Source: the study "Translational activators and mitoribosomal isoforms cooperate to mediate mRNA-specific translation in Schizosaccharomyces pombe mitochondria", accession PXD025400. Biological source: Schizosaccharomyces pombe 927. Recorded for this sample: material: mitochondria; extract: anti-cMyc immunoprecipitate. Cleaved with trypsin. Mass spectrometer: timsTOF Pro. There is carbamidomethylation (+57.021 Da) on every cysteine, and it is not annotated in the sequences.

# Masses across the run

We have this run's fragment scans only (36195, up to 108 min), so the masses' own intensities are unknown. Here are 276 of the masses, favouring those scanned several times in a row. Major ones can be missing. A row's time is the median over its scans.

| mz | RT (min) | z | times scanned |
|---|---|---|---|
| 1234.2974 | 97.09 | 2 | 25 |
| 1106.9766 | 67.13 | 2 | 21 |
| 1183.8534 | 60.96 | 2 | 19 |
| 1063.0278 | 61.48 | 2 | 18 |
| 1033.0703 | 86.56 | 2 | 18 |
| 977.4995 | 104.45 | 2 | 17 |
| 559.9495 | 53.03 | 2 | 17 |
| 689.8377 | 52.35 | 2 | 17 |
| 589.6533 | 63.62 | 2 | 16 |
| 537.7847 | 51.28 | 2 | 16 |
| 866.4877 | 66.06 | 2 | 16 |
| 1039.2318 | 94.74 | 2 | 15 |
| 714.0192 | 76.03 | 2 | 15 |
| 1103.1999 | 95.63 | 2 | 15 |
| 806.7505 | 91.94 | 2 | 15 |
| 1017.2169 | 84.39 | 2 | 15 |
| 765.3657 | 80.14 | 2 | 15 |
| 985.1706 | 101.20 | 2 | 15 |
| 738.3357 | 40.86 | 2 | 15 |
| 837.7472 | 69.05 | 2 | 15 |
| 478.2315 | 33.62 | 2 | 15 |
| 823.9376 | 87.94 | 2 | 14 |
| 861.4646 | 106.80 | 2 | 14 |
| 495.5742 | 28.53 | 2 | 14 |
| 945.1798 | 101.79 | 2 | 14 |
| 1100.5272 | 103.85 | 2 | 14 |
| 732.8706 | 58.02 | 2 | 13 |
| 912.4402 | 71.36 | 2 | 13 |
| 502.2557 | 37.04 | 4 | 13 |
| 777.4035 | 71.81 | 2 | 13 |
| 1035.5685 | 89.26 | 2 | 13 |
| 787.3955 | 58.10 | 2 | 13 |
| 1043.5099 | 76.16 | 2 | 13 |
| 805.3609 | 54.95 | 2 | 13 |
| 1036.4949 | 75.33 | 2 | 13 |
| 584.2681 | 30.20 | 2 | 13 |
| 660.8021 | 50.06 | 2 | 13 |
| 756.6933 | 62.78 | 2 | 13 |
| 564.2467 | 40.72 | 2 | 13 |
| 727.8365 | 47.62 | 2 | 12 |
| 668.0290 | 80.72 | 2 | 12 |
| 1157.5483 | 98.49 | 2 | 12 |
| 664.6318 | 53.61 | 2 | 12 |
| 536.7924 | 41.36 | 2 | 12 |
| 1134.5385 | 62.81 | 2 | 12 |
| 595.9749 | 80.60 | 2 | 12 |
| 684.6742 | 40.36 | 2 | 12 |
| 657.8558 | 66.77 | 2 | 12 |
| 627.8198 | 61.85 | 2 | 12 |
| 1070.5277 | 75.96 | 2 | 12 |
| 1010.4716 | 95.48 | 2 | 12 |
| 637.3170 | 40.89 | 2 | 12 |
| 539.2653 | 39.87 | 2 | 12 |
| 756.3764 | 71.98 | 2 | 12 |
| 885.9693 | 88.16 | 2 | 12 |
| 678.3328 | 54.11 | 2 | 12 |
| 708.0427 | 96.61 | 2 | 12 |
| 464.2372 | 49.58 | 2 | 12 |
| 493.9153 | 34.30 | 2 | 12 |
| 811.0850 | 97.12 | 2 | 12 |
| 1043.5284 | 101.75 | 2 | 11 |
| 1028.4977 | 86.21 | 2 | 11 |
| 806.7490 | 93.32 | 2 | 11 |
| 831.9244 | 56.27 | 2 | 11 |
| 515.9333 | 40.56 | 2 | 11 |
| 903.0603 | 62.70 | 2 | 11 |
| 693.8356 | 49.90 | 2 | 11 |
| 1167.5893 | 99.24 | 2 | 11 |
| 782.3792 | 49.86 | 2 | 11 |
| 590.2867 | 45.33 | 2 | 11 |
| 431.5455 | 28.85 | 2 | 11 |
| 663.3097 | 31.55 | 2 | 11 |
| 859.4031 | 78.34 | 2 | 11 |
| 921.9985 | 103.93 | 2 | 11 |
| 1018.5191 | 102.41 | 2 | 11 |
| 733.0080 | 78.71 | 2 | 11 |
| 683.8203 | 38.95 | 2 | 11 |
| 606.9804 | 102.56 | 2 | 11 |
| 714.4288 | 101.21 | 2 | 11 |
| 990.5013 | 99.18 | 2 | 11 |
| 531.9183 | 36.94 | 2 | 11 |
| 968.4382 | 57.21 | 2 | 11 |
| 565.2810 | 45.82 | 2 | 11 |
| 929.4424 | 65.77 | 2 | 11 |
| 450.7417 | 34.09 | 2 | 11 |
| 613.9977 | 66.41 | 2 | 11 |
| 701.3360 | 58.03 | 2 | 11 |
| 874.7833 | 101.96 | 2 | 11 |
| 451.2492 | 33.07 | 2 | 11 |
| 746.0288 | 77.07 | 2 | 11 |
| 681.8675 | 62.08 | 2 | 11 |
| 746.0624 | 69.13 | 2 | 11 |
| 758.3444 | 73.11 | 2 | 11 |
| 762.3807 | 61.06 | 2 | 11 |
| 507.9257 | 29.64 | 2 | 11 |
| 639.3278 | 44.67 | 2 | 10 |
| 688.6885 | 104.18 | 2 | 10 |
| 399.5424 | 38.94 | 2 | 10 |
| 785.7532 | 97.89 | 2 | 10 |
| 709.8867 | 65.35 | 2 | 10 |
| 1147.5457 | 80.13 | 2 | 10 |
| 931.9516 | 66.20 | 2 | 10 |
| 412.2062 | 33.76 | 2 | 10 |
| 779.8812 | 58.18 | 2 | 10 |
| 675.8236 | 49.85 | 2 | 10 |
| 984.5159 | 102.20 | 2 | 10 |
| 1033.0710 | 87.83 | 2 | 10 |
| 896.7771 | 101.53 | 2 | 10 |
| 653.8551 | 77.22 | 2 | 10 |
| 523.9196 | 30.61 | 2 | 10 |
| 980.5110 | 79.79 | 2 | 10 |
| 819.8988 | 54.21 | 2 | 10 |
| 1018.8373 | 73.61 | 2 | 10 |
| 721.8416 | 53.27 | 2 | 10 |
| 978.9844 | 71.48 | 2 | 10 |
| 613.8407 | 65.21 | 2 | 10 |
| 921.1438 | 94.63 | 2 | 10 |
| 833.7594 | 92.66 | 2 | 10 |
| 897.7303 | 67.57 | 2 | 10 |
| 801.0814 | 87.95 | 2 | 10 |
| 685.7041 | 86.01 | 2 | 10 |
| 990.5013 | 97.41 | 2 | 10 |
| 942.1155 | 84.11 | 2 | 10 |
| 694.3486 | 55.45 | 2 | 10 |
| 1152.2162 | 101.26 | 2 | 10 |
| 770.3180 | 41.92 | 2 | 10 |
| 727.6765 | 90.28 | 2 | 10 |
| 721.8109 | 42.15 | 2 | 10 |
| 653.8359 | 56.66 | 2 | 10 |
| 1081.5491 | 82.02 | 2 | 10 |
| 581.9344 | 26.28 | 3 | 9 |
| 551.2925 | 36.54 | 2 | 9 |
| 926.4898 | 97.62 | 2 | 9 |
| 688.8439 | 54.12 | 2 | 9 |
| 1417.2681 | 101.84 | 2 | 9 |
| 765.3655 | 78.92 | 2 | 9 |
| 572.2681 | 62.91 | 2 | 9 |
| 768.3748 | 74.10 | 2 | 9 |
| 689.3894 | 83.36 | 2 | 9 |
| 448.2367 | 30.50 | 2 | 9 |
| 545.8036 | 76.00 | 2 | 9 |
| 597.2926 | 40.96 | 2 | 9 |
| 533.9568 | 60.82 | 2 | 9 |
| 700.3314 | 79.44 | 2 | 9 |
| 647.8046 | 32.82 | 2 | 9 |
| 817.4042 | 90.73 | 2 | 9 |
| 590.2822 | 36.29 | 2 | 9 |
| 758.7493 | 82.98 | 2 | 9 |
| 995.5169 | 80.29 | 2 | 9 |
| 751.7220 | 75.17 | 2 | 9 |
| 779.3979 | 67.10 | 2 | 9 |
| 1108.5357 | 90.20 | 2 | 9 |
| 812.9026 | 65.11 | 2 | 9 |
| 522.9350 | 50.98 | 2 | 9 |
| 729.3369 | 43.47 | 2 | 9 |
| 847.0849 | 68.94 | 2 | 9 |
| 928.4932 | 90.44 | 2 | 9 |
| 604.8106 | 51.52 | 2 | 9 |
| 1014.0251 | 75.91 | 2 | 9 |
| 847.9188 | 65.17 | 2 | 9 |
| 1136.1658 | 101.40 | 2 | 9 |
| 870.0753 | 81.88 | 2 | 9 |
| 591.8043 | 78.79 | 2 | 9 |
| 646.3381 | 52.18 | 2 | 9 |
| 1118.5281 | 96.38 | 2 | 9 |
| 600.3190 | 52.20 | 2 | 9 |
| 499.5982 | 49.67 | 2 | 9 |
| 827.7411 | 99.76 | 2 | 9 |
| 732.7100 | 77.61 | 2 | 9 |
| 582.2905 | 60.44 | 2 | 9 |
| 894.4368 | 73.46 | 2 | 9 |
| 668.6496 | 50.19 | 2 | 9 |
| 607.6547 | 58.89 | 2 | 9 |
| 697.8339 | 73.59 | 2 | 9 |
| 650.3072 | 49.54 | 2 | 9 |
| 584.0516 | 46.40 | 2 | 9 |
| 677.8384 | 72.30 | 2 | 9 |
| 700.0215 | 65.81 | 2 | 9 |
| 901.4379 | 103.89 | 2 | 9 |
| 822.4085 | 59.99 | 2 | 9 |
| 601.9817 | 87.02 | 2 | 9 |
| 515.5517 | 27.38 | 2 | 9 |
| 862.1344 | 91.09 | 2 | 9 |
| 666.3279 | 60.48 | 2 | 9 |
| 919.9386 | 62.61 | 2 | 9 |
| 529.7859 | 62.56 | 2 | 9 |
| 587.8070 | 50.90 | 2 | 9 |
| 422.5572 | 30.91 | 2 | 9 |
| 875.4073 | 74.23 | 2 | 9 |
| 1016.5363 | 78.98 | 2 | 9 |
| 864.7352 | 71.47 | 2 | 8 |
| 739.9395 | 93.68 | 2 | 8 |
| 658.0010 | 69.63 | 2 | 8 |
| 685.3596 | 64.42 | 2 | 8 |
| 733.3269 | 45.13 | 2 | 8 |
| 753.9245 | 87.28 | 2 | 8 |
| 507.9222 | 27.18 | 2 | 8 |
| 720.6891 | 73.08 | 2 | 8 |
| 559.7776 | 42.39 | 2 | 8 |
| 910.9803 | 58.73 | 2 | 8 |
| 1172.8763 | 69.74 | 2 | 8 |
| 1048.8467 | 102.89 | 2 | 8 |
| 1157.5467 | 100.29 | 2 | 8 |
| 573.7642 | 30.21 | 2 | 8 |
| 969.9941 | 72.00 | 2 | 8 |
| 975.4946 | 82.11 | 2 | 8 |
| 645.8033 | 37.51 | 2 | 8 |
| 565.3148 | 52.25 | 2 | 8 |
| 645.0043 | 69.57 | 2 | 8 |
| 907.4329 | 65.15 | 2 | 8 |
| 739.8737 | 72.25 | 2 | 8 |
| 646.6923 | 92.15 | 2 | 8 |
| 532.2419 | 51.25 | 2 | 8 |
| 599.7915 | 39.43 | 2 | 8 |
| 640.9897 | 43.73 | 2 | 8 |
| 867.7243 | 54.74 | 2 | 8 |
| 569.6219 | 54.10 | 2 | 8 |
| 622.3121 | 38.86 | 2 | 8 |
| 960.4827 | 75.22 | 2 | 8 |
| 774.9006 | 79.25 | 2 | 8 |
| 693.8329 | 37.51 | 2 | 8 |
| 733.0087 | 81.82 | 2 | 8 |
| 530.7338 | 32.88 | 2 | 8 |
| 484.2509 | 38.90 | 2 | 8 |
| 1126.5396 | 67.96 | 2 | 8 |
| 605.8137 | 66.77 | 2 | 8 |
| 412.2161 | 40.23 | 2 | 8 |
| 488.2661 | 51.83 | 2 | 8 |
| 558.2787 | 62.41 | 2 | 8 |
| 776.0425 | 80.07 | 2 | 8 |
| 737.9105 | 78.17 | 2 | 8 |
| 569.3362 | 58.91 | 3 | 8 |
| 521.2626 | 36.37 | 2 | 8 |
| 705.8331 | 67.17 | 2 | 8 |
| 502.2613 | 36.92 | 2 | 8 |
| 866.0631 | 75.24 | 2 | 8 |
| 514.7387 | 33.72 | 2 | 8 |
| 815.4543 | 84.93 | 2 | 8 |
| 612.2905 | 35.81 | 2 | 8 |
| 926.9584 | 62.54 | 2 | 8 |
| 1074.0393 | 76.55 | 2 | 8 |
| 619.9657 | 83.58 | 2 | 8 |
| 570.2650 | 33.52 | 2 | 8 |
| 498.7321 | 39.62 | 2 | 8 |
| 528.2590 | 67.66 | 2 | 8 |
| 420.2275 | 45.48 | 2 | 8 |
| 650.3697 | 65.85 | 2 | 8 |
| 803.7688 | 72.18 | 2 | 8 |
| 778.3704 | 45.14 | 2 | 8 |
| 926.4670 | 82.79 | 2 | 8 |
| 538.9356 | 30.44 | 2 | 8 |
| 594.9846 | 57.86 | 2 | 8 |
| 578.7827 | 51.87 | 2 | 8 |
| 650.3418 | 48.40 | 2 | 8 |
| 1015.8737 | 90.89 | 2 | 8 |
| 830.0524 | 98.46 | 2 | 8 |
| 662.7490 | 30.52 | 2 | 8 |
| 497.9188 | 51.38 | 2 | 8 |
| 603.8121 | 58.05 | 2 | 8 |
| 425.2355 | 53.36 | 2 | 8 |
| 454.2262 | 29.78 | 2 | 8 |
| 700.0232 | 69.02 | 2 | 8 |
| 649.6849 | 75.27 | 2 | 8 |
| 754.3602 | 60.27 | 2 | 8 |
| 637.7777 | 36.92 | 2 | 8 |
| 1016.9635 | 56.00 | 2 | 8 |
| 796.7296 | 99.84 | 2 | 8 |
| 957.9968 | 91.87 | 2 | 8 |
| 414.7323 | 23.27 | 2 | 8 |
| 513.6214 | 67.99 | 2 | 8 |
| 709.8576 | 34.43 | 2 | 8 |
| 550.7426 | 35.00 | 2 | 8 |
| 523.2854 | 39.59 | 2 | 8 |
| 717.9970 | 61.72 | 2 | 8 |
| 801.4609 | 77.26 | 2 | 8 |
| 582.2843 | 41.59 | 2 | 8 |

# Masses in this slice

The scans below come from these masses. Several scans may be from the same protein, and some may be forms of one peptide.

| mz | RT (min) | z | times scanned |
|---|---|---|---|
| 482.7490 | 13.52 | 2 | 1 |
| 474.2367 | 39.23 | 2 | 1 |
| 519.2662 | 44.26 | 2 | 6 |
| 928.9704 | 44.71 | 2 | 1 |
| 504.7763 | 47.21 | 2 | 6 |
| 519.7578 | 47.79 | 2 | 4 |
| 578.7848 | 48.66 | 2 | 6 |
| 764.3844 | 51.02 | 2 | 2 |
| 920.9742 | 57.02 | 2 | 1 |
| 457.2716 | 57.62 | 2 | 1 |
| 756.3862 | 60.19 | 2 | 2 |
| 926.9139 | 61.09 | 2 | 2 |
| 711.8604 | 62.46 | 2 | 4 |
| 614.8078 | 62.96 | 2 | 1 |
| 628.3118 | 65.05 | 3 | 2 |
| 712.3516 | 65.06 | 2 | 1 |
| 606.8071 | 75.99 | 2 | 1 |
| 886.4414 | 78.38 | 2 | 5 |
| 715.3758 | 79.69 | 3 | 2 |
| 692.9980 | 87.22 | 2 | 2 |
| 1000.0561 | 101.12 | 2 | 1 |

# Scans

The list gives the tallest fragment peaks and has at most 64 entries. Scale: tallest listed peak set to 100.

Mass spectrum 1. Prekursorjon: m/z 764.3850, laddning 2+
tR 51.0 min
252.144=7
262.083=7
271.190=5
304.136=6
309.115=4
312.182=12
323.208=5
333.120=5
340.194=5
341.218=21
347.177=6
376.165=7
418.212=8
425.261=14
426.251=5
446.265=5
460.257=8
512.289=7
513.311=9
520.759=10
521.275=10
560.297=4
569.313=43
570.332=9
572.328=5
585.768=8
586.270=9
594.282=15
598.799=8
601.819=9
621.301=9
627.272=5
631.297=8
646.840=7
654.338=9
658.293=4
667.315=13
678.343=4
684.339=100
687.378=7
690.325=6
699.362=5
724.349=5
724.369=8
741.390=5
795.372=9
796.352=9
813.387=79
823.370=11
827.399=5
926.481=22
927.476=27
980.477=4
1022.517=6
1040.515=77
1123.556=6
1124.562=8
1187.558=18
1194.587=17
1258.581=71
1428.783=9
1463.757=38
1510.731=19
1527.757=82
Peak annotations: [(262.083, "internal M(ox)N"), (312.182, "y2"), (323.208, "b4-H2O"), (333.120, "internal AM(ox)N"), (341.218, "b4"), (425.261, "y3"), (512.289, "y4"), (520.759, "y9++"), (569.313, "y5"), (585.768, "y10-NH3++"), (586.270, "y10-NH3++ 13C"), (594.282, "y10++"), (667.315, "y6-NH3"), (684.339, "y6"), (795.372, "y7-H2O"), (796.352, "y7-NH3"), (813.387, "y7"), (827.399, "b8-NH3"), (926.481, "y8"), (1022.517, "y9-H2O"), (1040.515, "y9"), (1123.556, "y10-CH4SO"), (1124.562, "y10-CH4SO 13C"), (1187.558, "y10"), (1194.587, "y11-CH4SO"), (1258.581, "y11"), (1527.757, "prec")]
Match: GVIAM(ox)NLEDGSIHR
P(correct): 99%
Close rivals: none
Source protein: Probable succinate dehydrogenase [ubiquinone] flavoprotein subunit, mitochondrial (sdh1, Q9UTJ7)

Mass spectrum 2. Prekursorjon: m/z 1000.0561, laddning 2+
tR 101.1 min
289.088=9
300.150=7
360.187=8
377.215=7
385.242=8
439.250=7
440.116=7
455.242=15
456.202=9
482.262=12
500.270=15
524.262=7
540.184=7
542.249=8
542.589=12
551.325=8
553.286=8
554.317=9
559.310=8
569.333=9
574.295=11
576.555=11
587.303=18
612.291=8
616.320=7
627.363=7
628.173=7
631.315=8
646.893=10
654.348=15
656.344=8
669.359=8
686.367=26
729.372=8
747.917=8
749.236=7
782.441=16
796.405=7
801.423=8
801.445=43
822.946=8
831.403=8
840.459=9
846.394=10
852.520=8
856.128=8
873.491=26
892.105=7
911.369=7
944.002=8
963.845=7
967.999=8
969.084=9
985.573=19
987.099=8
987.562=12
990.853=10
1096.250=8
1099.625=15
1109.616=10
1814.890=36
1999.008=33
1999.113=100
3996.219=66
Peak annotations: [(482.262, "b5-H2O"), (500.270, "b5"), (559.310, "a6"), (587.303, "b6"), (686.367, "b7"), (801.445, "y7"), (985.573, "y9"), (1109.616, "b11-H2O"), (1999.113, "prec")]
Match: LGLESSVNTLLAGVQEQLK
P(correct): 90%
Close rivals: none
Source protein: Tyrosine--tRNA ligase, cytoplasmic (tys1, O14055)

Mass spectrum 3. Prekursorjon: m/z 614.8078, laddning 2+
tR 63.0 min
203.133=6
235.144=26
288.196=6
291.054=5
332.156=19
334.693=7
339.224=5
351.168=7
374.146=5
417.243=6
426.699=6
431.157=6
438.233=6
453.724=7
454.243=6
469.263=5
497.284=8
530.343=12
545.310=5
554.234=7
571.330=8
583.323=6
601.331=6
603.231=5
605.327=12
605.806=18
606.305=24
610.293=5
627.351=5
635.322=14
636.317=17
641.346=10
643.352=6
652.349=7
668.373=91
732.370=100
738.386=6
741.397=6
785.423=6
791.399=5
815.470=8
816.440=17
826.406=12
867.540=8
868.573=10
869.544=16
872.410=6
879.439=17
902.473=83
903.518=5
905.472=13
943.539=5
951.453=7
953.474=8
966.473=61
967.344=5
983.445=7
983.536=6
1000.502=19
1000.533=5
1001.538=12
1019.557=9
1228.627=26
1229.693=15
Peak annotations: [(235.144, "a2"), (332.156, "b3-H2O"), (417.243, "y3"), (605.806, "prec-H2O++"), (606.305, "prec-H2O++ 13C"), (635.322, "y5"), (668.373, "y6-CH4SO"), (732.370, "y6"), (879.439, "y7"), (902.473, "y8-CH4SO"), (966.473, "y8"), (1001.538, "y9-CH4SO")]
Match: YVSFPAM(ox)ELR
P(correct): 99%
Close rivals: none
Source protein: Tyrosine--tRNA ligase, cytoplasmic (tys1, O14055)

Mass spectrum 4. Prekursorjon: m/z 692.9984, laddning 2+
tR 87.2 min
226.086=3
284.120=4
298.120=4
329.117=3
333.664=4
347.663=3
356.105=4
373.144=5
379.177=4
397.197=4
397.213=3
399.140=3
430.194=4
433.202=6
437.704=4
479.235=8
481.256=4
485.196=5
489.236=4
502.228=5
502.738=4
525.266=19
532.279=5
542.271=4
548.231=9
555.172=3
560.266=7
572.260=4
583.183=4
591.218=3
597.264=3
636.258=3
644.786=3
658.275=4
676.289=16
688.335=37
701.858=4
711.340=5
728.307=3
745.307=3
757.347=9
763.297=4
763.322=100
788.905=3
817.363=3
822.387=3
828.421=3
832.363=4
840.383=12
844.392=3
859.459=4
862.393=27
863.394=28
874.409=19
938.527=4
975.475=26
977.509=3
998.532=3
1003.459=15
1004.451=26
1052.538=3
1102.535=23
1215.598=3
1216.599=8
Peak annotations: nothing assigned
Match: unidentified

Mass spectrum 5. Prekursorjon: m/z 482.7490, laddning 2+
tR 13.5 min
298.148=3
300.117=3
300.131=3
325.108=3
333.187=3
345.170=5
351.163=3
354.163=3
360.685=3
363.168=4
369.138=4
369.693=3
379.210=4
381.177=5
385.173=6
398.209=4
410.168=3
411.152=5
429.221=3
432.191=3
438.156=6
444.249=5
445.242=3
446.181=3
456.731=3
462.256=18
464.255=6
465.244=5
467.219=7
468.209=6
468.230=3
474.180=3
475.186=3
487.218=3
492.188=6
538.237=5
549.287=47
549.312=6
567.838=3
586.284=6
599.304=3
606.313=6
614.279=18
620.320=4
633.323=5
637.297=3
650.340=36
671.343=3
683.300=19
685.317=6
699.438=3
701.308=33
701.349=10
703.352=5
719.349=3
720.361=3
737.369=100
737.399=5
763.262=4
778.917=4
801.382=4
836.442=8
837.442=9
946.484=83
Peak annotations: [(398.209, "b4-H2O"), (444.249, "y4-H2O"), (462.256, "y4"), (549.287, "y5"), (614.279, "b6-H2O"), (650.340, "y6"), (701.308, "b7-H2O"), (719.349, "y7-H2O"), (737.369, "y7"), (836.442, "y8")]
Match: QVSTSESVK
P(correct): 99%
Close rivals: none
Source protein: Probable succinate dehydrogenase [ubiquinone] flavoprotein subunit, mitochondrial (sdh1, Q9UTJ7)

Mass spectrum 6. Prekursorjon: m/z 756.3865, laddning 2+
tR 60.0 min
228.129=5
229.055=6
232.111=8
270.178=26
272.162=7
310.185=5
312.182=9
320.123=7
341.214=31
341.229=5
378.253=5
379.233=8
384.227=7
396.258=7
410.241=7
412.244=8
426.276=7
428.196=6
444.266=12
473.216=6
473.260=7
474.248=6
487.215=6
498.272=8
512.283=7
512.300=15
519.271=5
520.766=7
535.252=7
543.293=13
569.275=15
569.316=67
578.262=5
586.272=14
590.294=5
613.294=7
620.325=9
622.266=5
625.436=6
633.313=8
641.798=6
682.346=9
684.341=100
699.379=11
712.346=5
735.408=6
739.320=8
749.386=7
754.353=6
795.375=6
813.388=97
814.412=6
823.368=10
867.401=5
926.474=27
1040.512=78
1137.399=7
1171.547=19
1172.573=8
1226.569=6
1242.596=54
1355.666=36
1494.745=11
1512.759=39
Compared with scan 1, this peptide measures about 16.00 Da lighter. The peaks in common include scan 1's y2, y4, y5, y6, y7, y8, y9 and y9++. Moved by the same mass, divided by the ion's charge: scan 1's y10 to 1171.547, y10++ to 586.272, y11 to 1242.596.
Peak annotations: [(270.178, "b3"), (312.182, "y2"), (341.214, "b4"), (512.300, "y4"), (520.766, "y9++"), (569.275, "b6-NH3"), (569.316, "y5"), (586.272, "y10++"), (613.294, "y11-NH3++"), (684.341, "y6"), (699.379, "b7"), (795.375, "y7-H2O"), (813.388, "y7"), (926.474, "y8"), (1040.512, "y9"), (1171.547, "y10"), (1242.596, "y11"), (1355.666, "y12")]
Match: GVIAMNLEDGSIHR
P(correct): 99%
Close rivals: none
Source protein: Probable succinate dehydrogenase [ubiquinone] flavoprotein subunit, mitochondrial (sdh1, Q9UTJ7)

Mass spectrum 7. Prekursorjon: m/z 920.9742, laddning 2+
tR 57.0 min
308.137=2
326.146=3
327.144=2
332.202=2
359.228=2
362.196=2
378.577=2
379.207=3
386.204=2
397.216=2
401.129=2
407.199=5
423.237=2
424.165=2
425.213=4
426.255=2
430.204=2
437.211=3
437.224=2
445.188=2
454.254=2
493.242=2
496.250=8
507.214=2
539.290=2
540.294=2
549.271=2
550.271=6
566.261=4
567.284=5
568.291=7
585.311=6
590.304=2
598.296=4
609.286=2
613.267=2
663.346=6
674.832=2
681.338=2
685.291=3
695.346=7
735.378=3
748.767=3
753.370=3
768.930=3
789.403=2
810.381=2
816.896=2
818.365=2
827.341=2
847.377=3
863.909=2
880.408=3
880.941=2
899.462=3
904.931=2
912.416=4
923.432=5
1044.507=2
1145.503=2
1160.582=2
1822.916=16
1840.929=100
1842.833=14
Peak annotations: [(308.137, "b3-H2O"), (326.146, "b3"), (397.216, "a4"), (407.199, "b4-H2O"), (425.213, "b4"), (493.242, "y4"), (496.250, "b5"), (539.290, "a6"), (549.271, "b6-H2O"), (550.271, "y5"), (567.284, "b6"), (663.346, "y6"), (695.346, "b7"), (1160.582, "b13-H2O"), (1840.929, "prec")]
Match: SHTVAAQGGINAALGNMTK
P(correct): 98%
Close rivals: none
Source protein: Probable succinate dehydrogenase [ubiquinone] flavoprotein subunit, mitochondrial (sdh1, Q9UTJ7)

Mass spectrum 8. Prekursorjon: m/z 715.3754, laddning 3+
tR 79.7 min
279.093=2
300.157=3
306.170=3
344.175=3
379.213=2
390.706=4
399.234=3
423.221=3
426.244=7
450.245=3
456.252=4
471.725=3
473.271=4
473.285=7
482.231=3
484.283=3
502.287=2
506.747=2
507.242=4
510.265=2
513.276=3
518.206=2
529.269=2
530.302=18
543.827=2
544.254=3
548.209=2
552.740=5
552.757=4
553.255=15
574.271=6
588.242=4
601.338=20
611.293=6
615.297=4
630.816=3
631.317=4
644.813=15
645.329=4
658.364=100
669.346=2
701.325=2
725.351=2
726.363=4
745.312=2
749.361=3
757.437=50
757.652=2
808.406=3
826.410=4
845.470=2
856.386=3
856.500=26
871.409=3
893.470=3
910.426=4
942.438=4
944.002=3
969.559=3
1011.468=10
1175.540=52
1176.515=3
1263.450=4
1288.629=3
Peak annotations: [(300.157, "internal DAI"), (379.213, "y9++"), (399.234, "y4-NH3"), (456.252, "y5-NH3"), (473.271, "b4"), (473.285, "y5"), (513.276, "y6-NH3"), (530.302, "y6"), (552.757, "b9++"), (601.338, "y7"), (644.813, "b11++"), (658.364, "y8"), (725.351, "b6"), (757.437, "y9"), (808.406, "b7-H2O"), (826.410, "b7"), (856.500, "y10"), (1175.540, "b10"), (1288.629, "b11")]
Match: YPVIDHTYDAIVVGAGGAGLR
P(correct): 99%
Close rivals: none
Source protein: Probable succinate dehydrogenase [ubiquinone] flavoprotein subunit, mitochondrial (sdh1, Q9UTJ7)

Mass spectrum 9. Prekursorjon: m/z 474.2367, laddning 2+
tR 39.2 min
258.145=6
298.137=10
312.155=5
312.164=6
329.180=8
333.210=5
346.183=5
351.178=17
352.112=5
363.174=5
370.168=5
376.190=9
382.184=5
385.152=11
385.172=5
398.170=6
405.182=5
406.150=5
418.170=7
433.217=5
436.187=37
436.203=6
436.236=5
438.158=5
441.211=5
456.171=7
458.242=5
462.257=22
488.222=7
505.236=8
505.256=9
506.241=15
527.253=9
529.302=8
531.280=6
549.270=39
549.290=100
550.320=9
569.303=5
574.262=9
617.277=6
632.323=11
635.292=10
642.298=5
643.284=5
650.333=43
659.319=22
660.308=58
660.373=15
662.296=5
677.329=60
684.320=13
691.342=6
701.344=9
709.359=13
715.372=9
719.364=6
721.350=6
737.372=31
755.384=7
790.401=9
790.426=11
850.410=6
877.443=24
Compared with scan 5, the neutral mass is about 17.02 Da lighter. The peaks in common include scan 5's y4, y5, y6 and y7.
Peak annotations: [(298.137, "b3"), (333.210, "y3"), (462.257, "y4"), (531.280, "y5-H2O"), (549.290, "y5"), (632.323, "y6-H2O"), (650.333, "y6"), (719.364, "y7-H2O"), (737.372, "y7")]
Match: (pyro)-QVSTSESVK
P(correct): 99%
Close rivals: none
Source protein: Probable succinate dehydrogenase [ubiquinone] flavoprotein subunit, mitochondrial (sdh1, Q9UTJ7)
Likely also present: ASIQLCEK [z=2] - y3 436.187, y4 549.270, y5 677.329, y7 877.443

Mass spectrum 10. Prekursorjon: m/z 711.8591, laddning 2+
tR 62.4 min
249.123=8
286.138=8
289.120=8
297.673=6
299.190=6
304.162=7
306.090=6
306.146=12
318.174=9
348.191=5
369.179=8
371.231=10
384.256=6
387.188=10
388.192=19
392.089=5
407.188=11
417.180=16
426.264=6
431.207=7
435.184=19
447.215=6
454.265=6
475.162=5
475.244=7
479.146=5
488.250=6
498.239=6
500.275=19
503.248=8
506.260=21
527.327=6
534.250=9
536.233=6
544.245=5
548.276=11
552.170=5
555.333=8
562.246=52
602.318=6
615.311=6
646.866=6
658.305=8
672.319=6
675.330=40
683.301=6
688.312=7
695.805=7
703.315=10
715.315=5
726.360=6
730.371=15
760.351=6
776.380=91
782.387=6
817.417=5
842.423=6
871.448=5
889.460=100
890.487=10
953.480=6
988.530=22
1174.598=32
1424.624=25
Peak annotations: [(249.123, "b2"), (286.138, "internal GEV"), (306.146, "b3"), (318.174, "y3"), (387.188, "internal TGEV"), (407.188, "a4"), (417.180, "b4-H2O"), (435.184, "b4"), (447.215, "y4"), (506.260, "a5"), (534.250, "b5"), (544.245, "y5-H2O"), (562.246, "y5"), (658.305, "y6-NH3"), (675.330, "y6"), (730.371, "b7-H2O"), (776.380, "y7"), (871.448, "y8-H2O"), (889.460, "y8"), (988.530, "y9"), (1174.598, "y11")]
Match: FTGEVLTIDENGK
P(correct): 99%
Close rivals: none
Source protein: Probable succinate dehydrogenase [ubiquinone] flavoprotein subunit, mitochondrial (sdh1, Q9UTJ7)

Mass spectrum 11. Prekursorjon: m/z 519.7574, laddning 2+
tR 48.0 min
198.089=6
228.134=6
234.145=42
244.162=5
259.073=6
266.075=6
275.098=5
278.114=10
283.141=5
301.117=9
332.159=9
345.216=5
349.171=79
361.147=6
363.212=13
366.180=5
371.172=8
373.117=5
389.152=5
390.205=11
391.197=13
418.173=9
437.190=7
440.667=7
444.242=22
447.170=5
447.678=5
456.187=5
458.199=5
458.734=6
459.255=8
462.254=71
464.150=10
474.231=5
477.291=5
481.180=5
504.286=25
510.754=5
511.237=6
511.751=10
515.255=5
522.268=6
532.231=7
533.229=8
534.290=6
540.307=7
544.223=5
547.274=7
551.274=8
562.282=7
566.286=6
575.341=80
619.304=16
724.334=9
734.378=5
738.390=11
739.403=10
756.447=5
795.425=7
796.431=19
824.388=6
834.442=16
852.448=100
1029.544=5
Peak annotations: [(234.145, "y2"), (278.114, "internal GGY"), (301.117, "b4"), (349.171, "y3"), (391.197, "internal GGYL"), (444.242, "y4-H2O"), (462.254, "y4"), (510.754, "prec-H2O++"), (511.237, "prec-NH3++"), (575.341, "y5"), (795.425, "y7"), (834.442, "y8-H2O"), (852.448, "y8")]
Match: GEGGYLLN(deam)SK
P(correct): 99%
Close rivals: none
Source protein: Probable succinate dehydrogenase [ubiquinone] flavoprotein subunit, mitochondrial (sdh1, Q9UTJ7)

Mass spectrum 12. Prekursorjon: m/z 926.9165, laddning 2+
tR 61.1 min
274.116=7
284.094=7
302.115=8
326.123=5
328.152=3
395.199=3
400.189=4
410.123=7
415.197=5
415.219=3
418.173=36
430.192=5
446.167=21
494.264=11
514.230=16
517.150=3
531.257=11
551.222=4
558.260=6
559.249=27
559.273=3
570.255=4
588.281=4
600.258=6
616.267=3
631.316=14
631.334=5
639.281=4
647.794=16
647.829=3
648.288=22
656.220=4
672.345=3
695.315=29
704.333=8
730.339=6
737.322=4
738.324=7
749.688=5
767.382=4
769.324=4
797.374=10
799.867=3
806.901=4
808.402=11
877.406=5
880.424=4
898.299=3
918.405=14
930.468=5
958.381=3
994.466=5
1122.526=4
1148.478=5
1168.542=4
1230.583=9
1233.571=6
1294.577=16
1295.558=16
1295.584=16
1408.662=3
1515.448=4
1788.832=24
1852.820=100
Peak annotations: [(395.199, "y3"), (415.197, "internal DWL"), (418.173, "a4"), (446.167, "b4"), (494.264, "y4-CH4SO"), (531.257, "a5"), (558.260, "y4"), (559.249, "b5"), (588.281, "a6"), (616.267, "b6"), (631.316, "y5-CH4SO"), (639.281, "b12-H2O++"), (647.794, "y11++"), (648.288, "b12++"), (695.315, "y5"), (704.333, "y12++"), (797.374, "y13++"), (808.402, "y6"), (918.405, "prec-NH3++"), (930.468, "y8-CH4SO"), (994.466, "y8"), (1122.526, "y9"), (1230.583, "y11-CH4SO"), (1294.577, "y11"), (1295.558, "b12"), (1295.584, "y11 13C"), (1852.820, "prec")]
Match: GSDWLGDQDAIHYM(ox)TK
P(correct): 99%
Close rivals: none
Source protein: Probable succinate dehydrogenase [ubiquinone] flavoprotein subunit, mitochondrial (sdh1, Q9UTJ7)

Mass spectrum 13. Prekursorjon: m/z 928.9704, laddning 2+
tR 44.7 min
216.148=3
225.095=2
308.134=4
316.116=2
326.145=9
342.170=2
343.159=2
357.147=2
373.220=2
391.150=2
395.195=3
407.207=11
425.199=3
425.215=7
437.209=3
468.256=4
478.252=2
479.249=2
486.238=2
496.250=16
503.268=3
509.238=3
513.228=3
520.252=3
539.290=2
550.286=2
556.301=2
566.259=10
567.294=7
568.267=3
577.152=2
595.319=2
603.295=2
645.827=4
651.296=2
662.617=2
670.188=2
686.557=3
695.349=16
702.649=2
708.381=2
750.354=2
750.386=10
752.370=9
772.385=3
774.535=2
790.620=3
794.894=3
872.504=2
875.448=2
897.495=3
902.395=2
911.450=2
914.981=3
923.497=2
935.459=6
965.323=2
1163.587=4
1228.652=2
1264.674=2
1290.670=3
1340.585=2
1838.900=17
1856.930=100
Compared with scan 7, the neutral mass is about 15.99 Da heavier. Recurring here: that scan's b3, b4, b5, b6 and b7. Shifted by that mass: that scan's y4 to 509.238, y5 to 566.259.
Peak annotations: [(225.095, "b2"), (308.134, "b3-H2O"), (326.145, "b3"), (395.195, "y3"), (407.207, "b4-H2O"), (425.215, "b4"), (468.256, "a5"), (496.250, "b5"), (509.238, "y4"), (539.290, "a6"), (566.259, "y5"), (567.294, "b6"), (645.827, "y13++"), (695.349, "b7"), (750.386, "y7"), (752.370, "b8"), (935.459, "y9"), (1856.930, "prec")]
Match: SHTVAAQGGINAALGNM(ox)TK
P(correct): 99%
Close rivals: none
Source protein: Probable succinate dehydrogenase [ubiquinone] flavoprotein subunit, mitochondrial (sdh1, Q9UTJ7)

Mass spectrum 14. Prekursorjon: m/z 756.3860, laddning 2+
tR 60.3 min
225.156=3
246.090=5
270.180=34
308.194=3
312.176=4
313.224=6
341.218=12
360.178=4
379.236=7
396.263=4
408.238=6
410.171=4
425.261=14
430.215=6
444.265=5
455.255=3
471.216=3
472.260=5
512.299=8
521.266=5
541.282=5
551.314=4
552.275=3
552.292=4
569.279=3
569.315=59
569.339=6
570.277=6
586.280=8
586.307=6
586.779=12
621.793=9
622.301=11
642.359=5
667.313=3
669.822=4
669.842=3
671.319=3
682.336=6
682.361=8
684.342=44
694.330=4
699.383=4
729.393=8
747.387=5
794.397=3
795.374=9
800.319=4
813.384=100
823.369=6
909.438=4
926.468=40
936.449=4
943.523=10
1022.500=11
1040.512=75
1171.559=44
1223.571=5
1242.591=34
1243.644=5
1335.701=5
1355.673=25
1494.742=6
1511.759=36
Same precursor as scan 6 and at about the same time. Shared peaks include scan 6's y6, y7, y8, y9, y10, y10++, y11 and y12.
Peak annotations: [(246.090, "internal MN"), (270.180, "b3"), (312.176, "y2"), (313.224, "a4"), (341.218, "b4"), (408.238, "y3-NH3"), (425.261, "y3"), (430.215, "internal IAMN"), (444.265, "a5"), (472.260, "b5"), (512.299, "y4"), (552.292, "y5-NH3"), (569.279, "b6-NH3"), (569.315, "y5"), (586.280, "y10++"), (586.307, "b6"), (621.793, "y11++"), (667.313, "y6-NH3"), (669.822, "y12-NH3++"), (682.361, "b7-NH3"), (684.342, "y6"), (699.383, "b7"), (747.387, "prec-H2O++"), (795.374, "y7-H2O"), (813.384, "y7"), (909.438, "y8-NH3"), (926.468, "y8"), (1022.500, "y9-H2O"), (1040.512, "y9"), (1171.559, "y10"), (1242.591, "y11"), (1355.673, "y12"), (1511.759, "prec")]
Match: GVIAMNLEDGSIHR
P(correct): 99%
Close rivals: none
Source protein: Probable succinate dehydrogenase [ubiquinone] flavoprotein subunit, mitochondrial (sdh1, Q9UTJ7)
Likely also present: VQNEVTLSPEQLR [z=2] - b4 471.216, y5 642.359, y6 729.393, y8 943.523

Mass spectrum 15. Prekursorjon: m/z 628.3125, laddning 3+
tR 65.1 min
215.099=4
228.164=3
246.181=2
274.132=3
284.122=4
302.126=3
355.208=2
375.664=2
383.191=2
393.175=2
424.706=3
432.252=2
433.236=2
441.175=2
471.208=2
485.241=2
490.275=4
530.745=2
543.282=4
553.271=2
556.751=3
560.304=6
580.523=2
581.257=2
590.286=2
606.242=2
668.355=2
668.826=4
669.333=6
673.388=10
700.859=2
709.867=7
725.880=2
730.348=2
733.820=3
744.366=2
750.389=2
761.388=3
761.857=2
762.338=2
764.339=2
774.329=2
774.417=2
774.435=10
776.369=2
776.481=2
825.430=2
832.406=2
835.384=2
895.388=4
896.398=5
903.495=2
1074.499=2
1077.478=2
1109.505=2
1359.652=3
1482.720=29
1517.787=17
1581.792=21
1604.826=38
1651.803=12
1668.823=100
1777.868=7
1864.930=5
Peak annotations: [(215.099, "b2"), (246.181, "y2"), (284.122, "b3-H2O"), (383.191, "b4-H2O"), (432.252, "y4"), (490.275, "internal SVFR"), (543.282, "y5-NH3"), (560.304, "y5"), (590.286, "y10++"), (673.388, "y6"), (774.435, "y7"), (903.495, "y8"), (1109.505, "b9"), (1482.720, "y12"), (1517.787, "y13-CH4SO"), (1581.792, "y13"), (1604.826, "y14-CH4SO"), (1651.803, "y14-NH3"), (1668.823, "y14")]
Match: DVSVFRM(ox)EETLQEGVK
P(correct): 99%
Close rivals: none
Source protein: Probable succinate dehydrogenase [ubiquinone] flavoprotein subunit, mitochondrial (sdh1, Q9UTJ7)

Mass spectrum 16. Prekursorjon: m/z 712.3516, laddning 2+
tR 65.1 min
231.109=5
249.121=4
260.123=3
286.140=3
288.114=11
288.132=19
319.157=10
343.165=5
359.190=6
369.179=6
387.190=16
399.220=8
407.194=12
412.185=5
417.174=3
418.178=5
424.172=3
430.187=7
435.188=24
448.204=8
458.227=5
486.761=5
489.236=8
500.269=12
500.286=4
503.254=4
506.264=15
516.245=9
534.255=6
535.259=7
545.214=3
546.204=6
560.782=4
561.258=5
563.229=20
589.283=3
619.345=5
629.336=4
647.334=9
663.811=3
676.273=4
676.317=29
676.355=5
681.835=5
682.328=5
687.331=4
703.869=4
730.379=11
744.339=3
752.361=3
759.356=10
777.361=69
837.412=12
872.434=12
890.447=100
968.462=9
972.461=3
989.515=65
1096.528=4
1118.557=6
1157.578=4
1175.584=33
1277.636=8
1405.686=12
Against scan 10, the neutral mass is about 0.98 Da heavier. The peaks in common include scan 10's b2, b4 and b5. Moved by the same mass: that scan's y3 to 319.157, y4 to 448.204, y5 to 563.229, y6 to 676.317, y7 to 777.361.
Peak annotations: [(231.109, "b2-H2O"), (249.121, "b2"), (286.140, "internal GEV"), (288.132, "b3-H2O"), (319.157, "y3"), (387.190, "internal TGEV"), (399.220, "internal GEVL"), (407.194, "a4"), (417.174, "b4-H2O"), (430.187, "y4-H2O"), (435.188, "b4"), (448.204, "y4"), (506.264, "a5"), (516.245, "b5-H2O"), (534.255, "b5"), (545.214, "y5-H2O"), (546.204, "y5-NH3"), (563.229, "y5"), (619.345, "a6"), (629.336, "b6-H2O"), (647.334, "b6"), (676.317, "y6"), (730.379, "b7-H2O"), (759.356, "y7-H2O"), (777.361, "y7"), (872.434, "y8-H2O"), (890.447, "y8"), (989.515, "y9"), (1118.557, "y10"), (1157.578, "y11-H2O"), (1175.584, "y11")]
Match: FTGEVLTIDEN(deam)GK
P(correct): 95%
Close rivals: none
Source protein: Probable succinate dehydrogenase [ubiquinone] flavoprotein subunit, mitochondrial (sdh1, Q9UTJ7)

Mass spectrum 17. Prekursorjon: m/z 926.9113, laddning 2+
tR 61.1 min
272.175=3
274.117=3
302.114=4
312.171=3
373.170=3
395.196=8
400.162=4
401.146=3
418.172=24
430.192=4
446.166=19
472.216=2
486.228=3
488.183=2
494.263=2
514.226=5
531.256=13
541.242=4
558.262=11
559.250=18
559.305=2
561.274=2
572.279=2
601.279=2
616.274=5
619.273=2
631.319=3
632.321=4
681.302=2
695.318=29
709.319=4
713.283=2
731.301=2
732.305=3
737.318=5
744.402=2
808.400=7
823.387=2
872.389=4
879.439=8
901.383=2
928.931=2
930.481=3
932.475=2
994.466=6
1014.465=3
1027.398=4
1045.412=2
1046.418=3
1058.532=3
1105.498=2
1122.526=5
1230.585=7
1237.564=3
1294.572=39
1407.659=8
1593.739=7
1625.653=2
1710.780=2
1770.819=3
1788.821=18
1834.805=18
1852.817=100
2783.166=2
The same precursor as scan 12 and at about the same time. Recurring here: scan 12's b6, y3, y4, y5, y6, y8, y9 and y11.
Peak annotations: [(274.117, "internal DW-CO"), (302.114, "internal DW"), (395.196, "y3"), (418.172, "a4"), (446.166, "b4"), (472.216, "internal DWLG"), (494.263, "y4-CH4SO"), (531.256, "a5"), (541.242, "b5-H2O"), (558.262, "y4"), (559.250, "b5"), (616.274, "b6"), (631.319, "y5-CH4SO"), (695.318, "y5"), (713.283, "b7-H2O"), (731.301, "b7"), (744.402, "y6-CH4SO"), (808.400, "y6"), (879.439, "y7"), (994.466, "y8"), (1058.532, "y9-CH4SO"), (1105.498, "y9-NH3"), (1122.526, "y9"), (1294.572, "y11"), (1407.659, "y12"), (1593.739, "y13"), (1852.817, "prec")]
Match: GSDWLGDQDAIHYM(ox)TK
P(correct): 99%
Close rivals: none
Source protein: Probable succinate dehydrogenase [ubiquinone] flavoprotein subunit, mitochondrial (sdh1, Q9UTJ7)

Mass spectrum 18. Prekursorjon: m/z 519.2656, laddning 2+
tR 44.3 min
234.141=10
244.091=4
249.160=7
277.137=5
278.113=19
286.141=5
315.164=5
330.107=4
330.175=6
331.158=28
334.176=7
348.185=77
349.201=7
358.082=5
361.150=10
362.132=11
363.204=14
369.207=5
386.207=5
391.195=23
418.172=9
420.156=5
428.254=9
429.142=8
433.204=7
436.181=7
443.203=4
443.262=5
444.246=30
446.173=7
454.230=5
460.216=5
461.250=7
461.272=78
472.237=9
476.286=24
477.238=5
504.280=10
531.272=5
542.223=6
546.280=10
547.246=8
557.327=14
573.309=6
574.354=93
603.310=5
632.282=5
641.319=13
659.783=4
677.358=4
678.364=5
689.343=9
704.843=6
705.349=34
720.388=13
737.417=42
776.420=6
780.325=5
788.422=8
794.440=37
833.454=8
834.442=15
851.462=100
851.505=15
Compared with scan 11, the neutral mass is about 0.98 Da lighter. Recurring here: scan 11's y2. Moved by the same mass: scan 11's y3 to 348.185, y4 to 461.272, y5 to 574.354, y7 to 794.440, y8 to 851.462.
Peak annotations: [(234.141, "y2"), (244.091, "b3"), (278.113, "internal GGY"), (315.164, "internal LNS"), (330.175, "y3-H2O"), (331.158, "y3-NH3"), (334.176, "internal GYL"), (348.185, "y3"), (369.207, "y6++"), (391.195, "internal GGYL"), (443.262, "y4-H2O"), (444.246, "y4-NH3"), (446.173, "b5-H2O"), (461.272, "y4"), (504.280, "internal YLLN"), (557.327, "y5-NH3"), (574.354, "y5"), (720.388, "y6-NH3"), (737.417, "y6"), (776.420, "y7-H2O"), (794.440, "y7"), (833.454, "y8-H2O"), (834.442, "y8-NH3"), (851.462, "y8")]
Match: GEGGYLLNSK
P(correct): 99%
Close rivals: none
Source protein: Probable succinate dehydrogenase [ubiquinone] flavoprotein subunit, mitochondrial (sdh1, Q9UTJ7)

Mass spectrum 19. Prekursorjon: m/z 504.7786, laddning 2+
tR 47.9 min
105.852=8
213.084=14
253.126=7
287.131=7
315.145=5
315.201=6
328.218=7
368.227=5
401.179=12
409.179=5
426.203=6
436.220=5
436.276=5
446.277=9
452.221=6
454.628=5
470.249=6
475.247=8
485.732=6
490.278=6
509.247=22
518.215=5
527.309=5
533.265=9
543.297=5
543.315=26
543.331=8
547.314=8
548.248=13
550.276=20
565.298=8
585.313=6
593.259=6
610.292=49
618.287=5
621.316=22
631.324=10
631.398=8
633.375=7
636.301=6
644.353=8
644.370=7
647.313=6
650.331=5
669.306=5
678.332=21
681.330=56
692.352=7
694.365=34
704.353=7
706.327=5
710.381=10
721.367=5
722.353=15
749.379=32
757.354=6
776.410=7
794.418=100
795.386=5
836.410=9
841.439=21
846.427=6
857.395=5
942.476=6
Peak annotations: [(328.218, "b3"), (452.221, "y4"), (509.247, "y5"), (593.259, "y6-NH3"), (610.292, "y6"), (681.330, "y7"), (776.410, "y8-H2O"), (794.418, "y8")]
Match: TILATGGYGR
P(correct): 99%
Close rivals: none
Source protein: Probable succinate dehydrogenase [ubiquinone] flavoprotein subunit, mitochondrial (sdh1, Q9UTJ7)

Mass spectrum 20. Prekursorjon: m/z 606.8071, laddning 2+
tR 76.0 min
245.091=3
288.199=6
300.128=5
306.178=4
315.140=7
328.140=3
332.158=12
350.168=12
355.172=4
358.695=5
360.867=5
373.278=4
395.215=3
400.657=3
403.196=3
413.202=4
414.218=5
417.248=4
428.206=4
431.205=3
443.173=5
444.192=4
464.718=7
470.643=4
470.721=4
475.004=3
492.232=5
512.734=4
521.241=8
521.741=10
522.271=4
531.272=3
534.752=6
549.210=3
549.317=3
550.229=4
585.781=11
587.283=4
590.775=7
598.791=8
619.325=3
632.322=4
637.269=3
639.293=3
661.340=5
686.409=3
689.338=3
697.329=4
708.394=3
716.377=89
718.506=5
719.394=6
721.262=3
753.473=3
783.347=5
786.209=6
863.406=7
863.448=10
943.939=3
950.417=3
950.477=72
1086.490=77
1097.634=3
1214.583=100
Against scan 3, the neutral mass is about 16.00 Da lighter. Shared peaks include that scan's y3. Shifted by that mass: that scan's y5 to 619.325, y6 to 716.377, y7 to 863.448, y8 to 950.477.
Peak annotations: [(288.199, "y2"), (332.158, "b3-H2O"), (350.168, "b3"), (358.695, "y6++"), (403.196, "internal SFPA"), (417.248, "y3"), (619.325, "y5"), (716.377, "y6"), (863.448, "y7"), (950.477, "y8")]
Match: YVSFPAMELR
P(correct): 99%
Close rivals: none
Source protein: Tyrosine--tRNA ligase, cytoplasmic (tys1, O14055)

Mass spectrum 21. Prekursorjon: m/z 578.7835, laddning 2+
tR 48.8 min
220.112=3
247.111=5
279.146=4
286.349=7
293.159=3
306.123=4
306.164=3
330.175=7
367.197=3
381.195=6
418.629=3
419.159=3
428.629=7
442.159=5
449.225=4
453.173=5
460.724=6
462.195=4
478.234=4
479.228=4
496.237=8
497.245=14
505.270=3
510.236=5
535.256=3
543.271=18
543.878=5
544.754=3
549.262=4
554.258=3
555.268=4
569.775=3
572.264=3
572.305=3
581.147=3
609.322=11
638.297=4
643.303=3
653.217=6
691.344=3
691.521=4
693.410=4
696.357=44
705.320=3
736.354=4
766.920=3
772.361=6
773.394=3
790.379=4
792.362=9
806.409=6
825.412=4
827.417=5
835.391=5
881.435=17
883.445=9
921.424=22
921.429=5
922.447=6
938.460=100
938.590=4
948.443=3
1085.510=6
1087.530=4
Peak annotations: [(367.197, "y3"), (460.724, "y9-H2O++"), (478.234, "y4-H2O"), (496.237, "y4"), (543.271, "y10++"), (569.775, "prec-H2O++"), (609.322, "y5"), (696.357, "y6"), (772.361, "b8-H2O"), (790.379, "b8"), (806.409, "y7-H2O"), (881.435, "y8"), (921.429, "y9-NH3"), (938.460, "y9"), (1085.510, "y10")]
Match: AFGGQSLEYGK
P(correct): 99%
Close rivals: none
Source protein: Probable succinate dehydrogenase [ubiquinone] flavoprotein subunit, mitochondrial (sdh1, Q9UTJ7)

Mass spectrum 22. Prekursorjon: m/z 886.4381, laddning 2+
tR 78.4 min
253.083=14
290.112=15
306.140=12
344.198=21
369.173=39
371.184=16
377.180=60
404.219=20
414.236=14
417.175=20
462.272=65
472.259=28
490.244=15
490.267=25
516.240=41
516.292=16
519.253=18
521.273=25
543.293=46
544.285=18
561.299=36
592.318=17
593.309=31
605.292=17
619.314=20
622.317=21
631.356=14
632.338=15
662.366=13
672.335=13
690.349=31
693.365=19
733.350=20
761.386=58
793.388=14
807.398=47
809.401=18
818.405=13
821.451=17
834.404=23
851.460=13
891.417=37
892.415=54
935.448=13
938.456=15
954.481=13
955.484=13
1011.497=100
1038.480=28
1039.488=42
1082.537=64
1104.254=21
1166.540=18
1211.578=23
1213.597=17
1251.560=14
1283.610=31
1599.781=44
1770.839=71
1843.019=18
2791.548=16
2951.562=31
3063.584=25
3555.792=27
Peak annotations: [(377.180, "b4"), (462.272, "a5"), (472.259, "b5-H2O"), (490.267, "b5"), (521.273, "y4"), (543.293, "b6-H2O"), (561.299, "b6"), (592.318, "y5"), (672.335, "b7-H2O"), (690.349, "b7"), (693.365, "y6"), (761.386, "b8"), (807.398, "y7"), (818.405, "b9"), (954.481, "y8"), (955.484, "y8 13C"), (1011.497, "y9"), (1082.537, "y10"), (1211.578, "y11"), (1599.781, "y15")]
Match: ATFGLAEAGFNTACITK
P(correct): 99%
Close rivals: none
Source protein: Probable succinate dehydrogenase [ubiquinone] flavoprotein subunit, mitochondrial (sdh1, Q9UTJ7)
Likely also present: EVASFAQFGSDLDAGTR [z=2] - y5 519.253, b6 605.292, y6 632.338, b7 733.350, y8 834.404, y9 891.417

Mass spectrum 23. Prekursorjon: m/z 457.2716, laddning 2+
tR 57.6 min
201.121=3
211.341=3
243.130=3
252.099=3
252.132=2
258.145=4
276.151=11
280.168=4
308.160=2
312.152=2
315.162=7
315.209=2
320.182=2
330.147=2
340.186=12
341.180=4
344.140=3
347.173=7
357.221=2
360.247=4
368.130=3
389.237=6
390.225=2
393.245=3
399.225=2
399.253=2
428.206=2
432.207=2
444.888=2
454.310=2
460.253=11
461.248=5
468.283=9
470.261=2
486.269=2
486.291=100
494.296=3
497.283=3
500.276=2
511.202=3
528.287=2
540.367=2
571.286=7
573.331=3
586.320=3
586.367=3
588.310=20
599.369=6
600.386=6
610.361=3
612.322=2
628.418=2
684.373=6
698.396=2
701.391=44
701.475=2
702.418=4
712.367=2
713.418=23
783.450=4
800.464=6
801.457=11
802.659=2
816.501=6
Peak annotations: [(201.121, "b2"), (258.145, "y2-H2O"), (276.151, "y2"), (315.162, "b3"), (389.237, "y3"), (468.283, "y4-H2O"), (486.291, "y4"), (599.369, "y5"), (713.418, "y6")]
Match: SLNIPIEK
P(correct): 99%
Close rivals: none
Source protein: Tyrosine--tRNA ligase, cytoplasmic (tys1, O14055)

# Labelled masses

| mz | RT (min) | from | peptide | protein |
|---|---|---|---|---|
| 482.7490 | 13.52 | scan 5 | QVSTSESVK | sdh1 |
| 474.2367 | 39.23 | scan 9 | (pyro)-QVSTSESVK | sdh1 |
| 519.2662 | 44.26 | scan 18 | GEGGYLLNSK | sdh1 |
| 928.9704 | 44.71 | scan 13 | SHTVAAQGGINAALGNM(ox)TK | sdh1 |
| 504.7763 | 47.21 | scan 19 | TILATGGYGR | sdh1 |
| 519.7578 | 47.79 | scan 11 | GEGGYLLN(deam)SK | sdh1 |
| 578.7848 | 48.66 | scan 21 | AFGGQSLEYGK | sdh1 |
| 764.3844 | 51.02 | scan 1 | GVIAM(ox)NLEDGSIHR | sdh1 |
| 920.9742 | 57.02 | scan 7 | SHTVAAQGGINAALGNMTK | sdh1 |
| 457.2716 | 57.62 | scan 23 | SLNIPIEK | tys1 |
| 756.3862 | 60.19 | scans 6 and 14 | GVIAMNLEDGSIHR | sdh1 |
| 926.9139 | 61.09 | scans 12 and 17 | GSDWLGDQDAIHYM(ox)TK | sdh1 |
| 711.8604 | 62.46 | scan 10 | FTGEVLTIDENGK | sdh1 |
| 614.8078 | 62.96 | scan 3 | YVSFPAM(ox)ELR | tys1 |
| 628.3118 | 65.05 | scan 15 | DVSVFRM(ox)EETLQEGVK | sdh1 |
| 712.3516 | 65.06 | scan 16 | FTGEVLTIDEN(deam)GK | sdh1 |
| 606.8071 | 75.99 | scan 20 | YVSFPAMELR | tys1 |
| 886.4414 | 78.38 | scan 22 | ATFGLAEAGFNTACITK | sdh1 |
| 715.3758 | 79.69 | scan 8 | YPVIDHTYDAIVVGAGGAGLR | sdh1 |
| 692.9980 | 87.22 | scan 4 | unassigned | - |
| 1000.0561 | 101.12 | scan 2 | LGLESSVNTLLAGVQEQLK | tys1 |

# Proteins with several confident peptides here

- Scans 1, 5, 6, 7, 8, 9, 10, 11, 12, 13, 14, 15, 16, 17, 18, 19, 21 and 22: 11 peptides of Probable succinate dehydrogenase [ubiquinone] flavoprotein subunit, mitochondrial (sdh1, Q9UTJ7). These scans cover residues 39-85, 91-109, 122-137, 165-175, 226-239, 245-254, 306-315, 410-422 and 516-531 of its 641 residues.
- Scans 2, 3, 20 and 23: 3 peptides of Tyrosine--tRNA ligase, cytoplasmic (tys1, O14055). These scans cover residues 105-112, 265-274 and 315-333 of its 401 residues.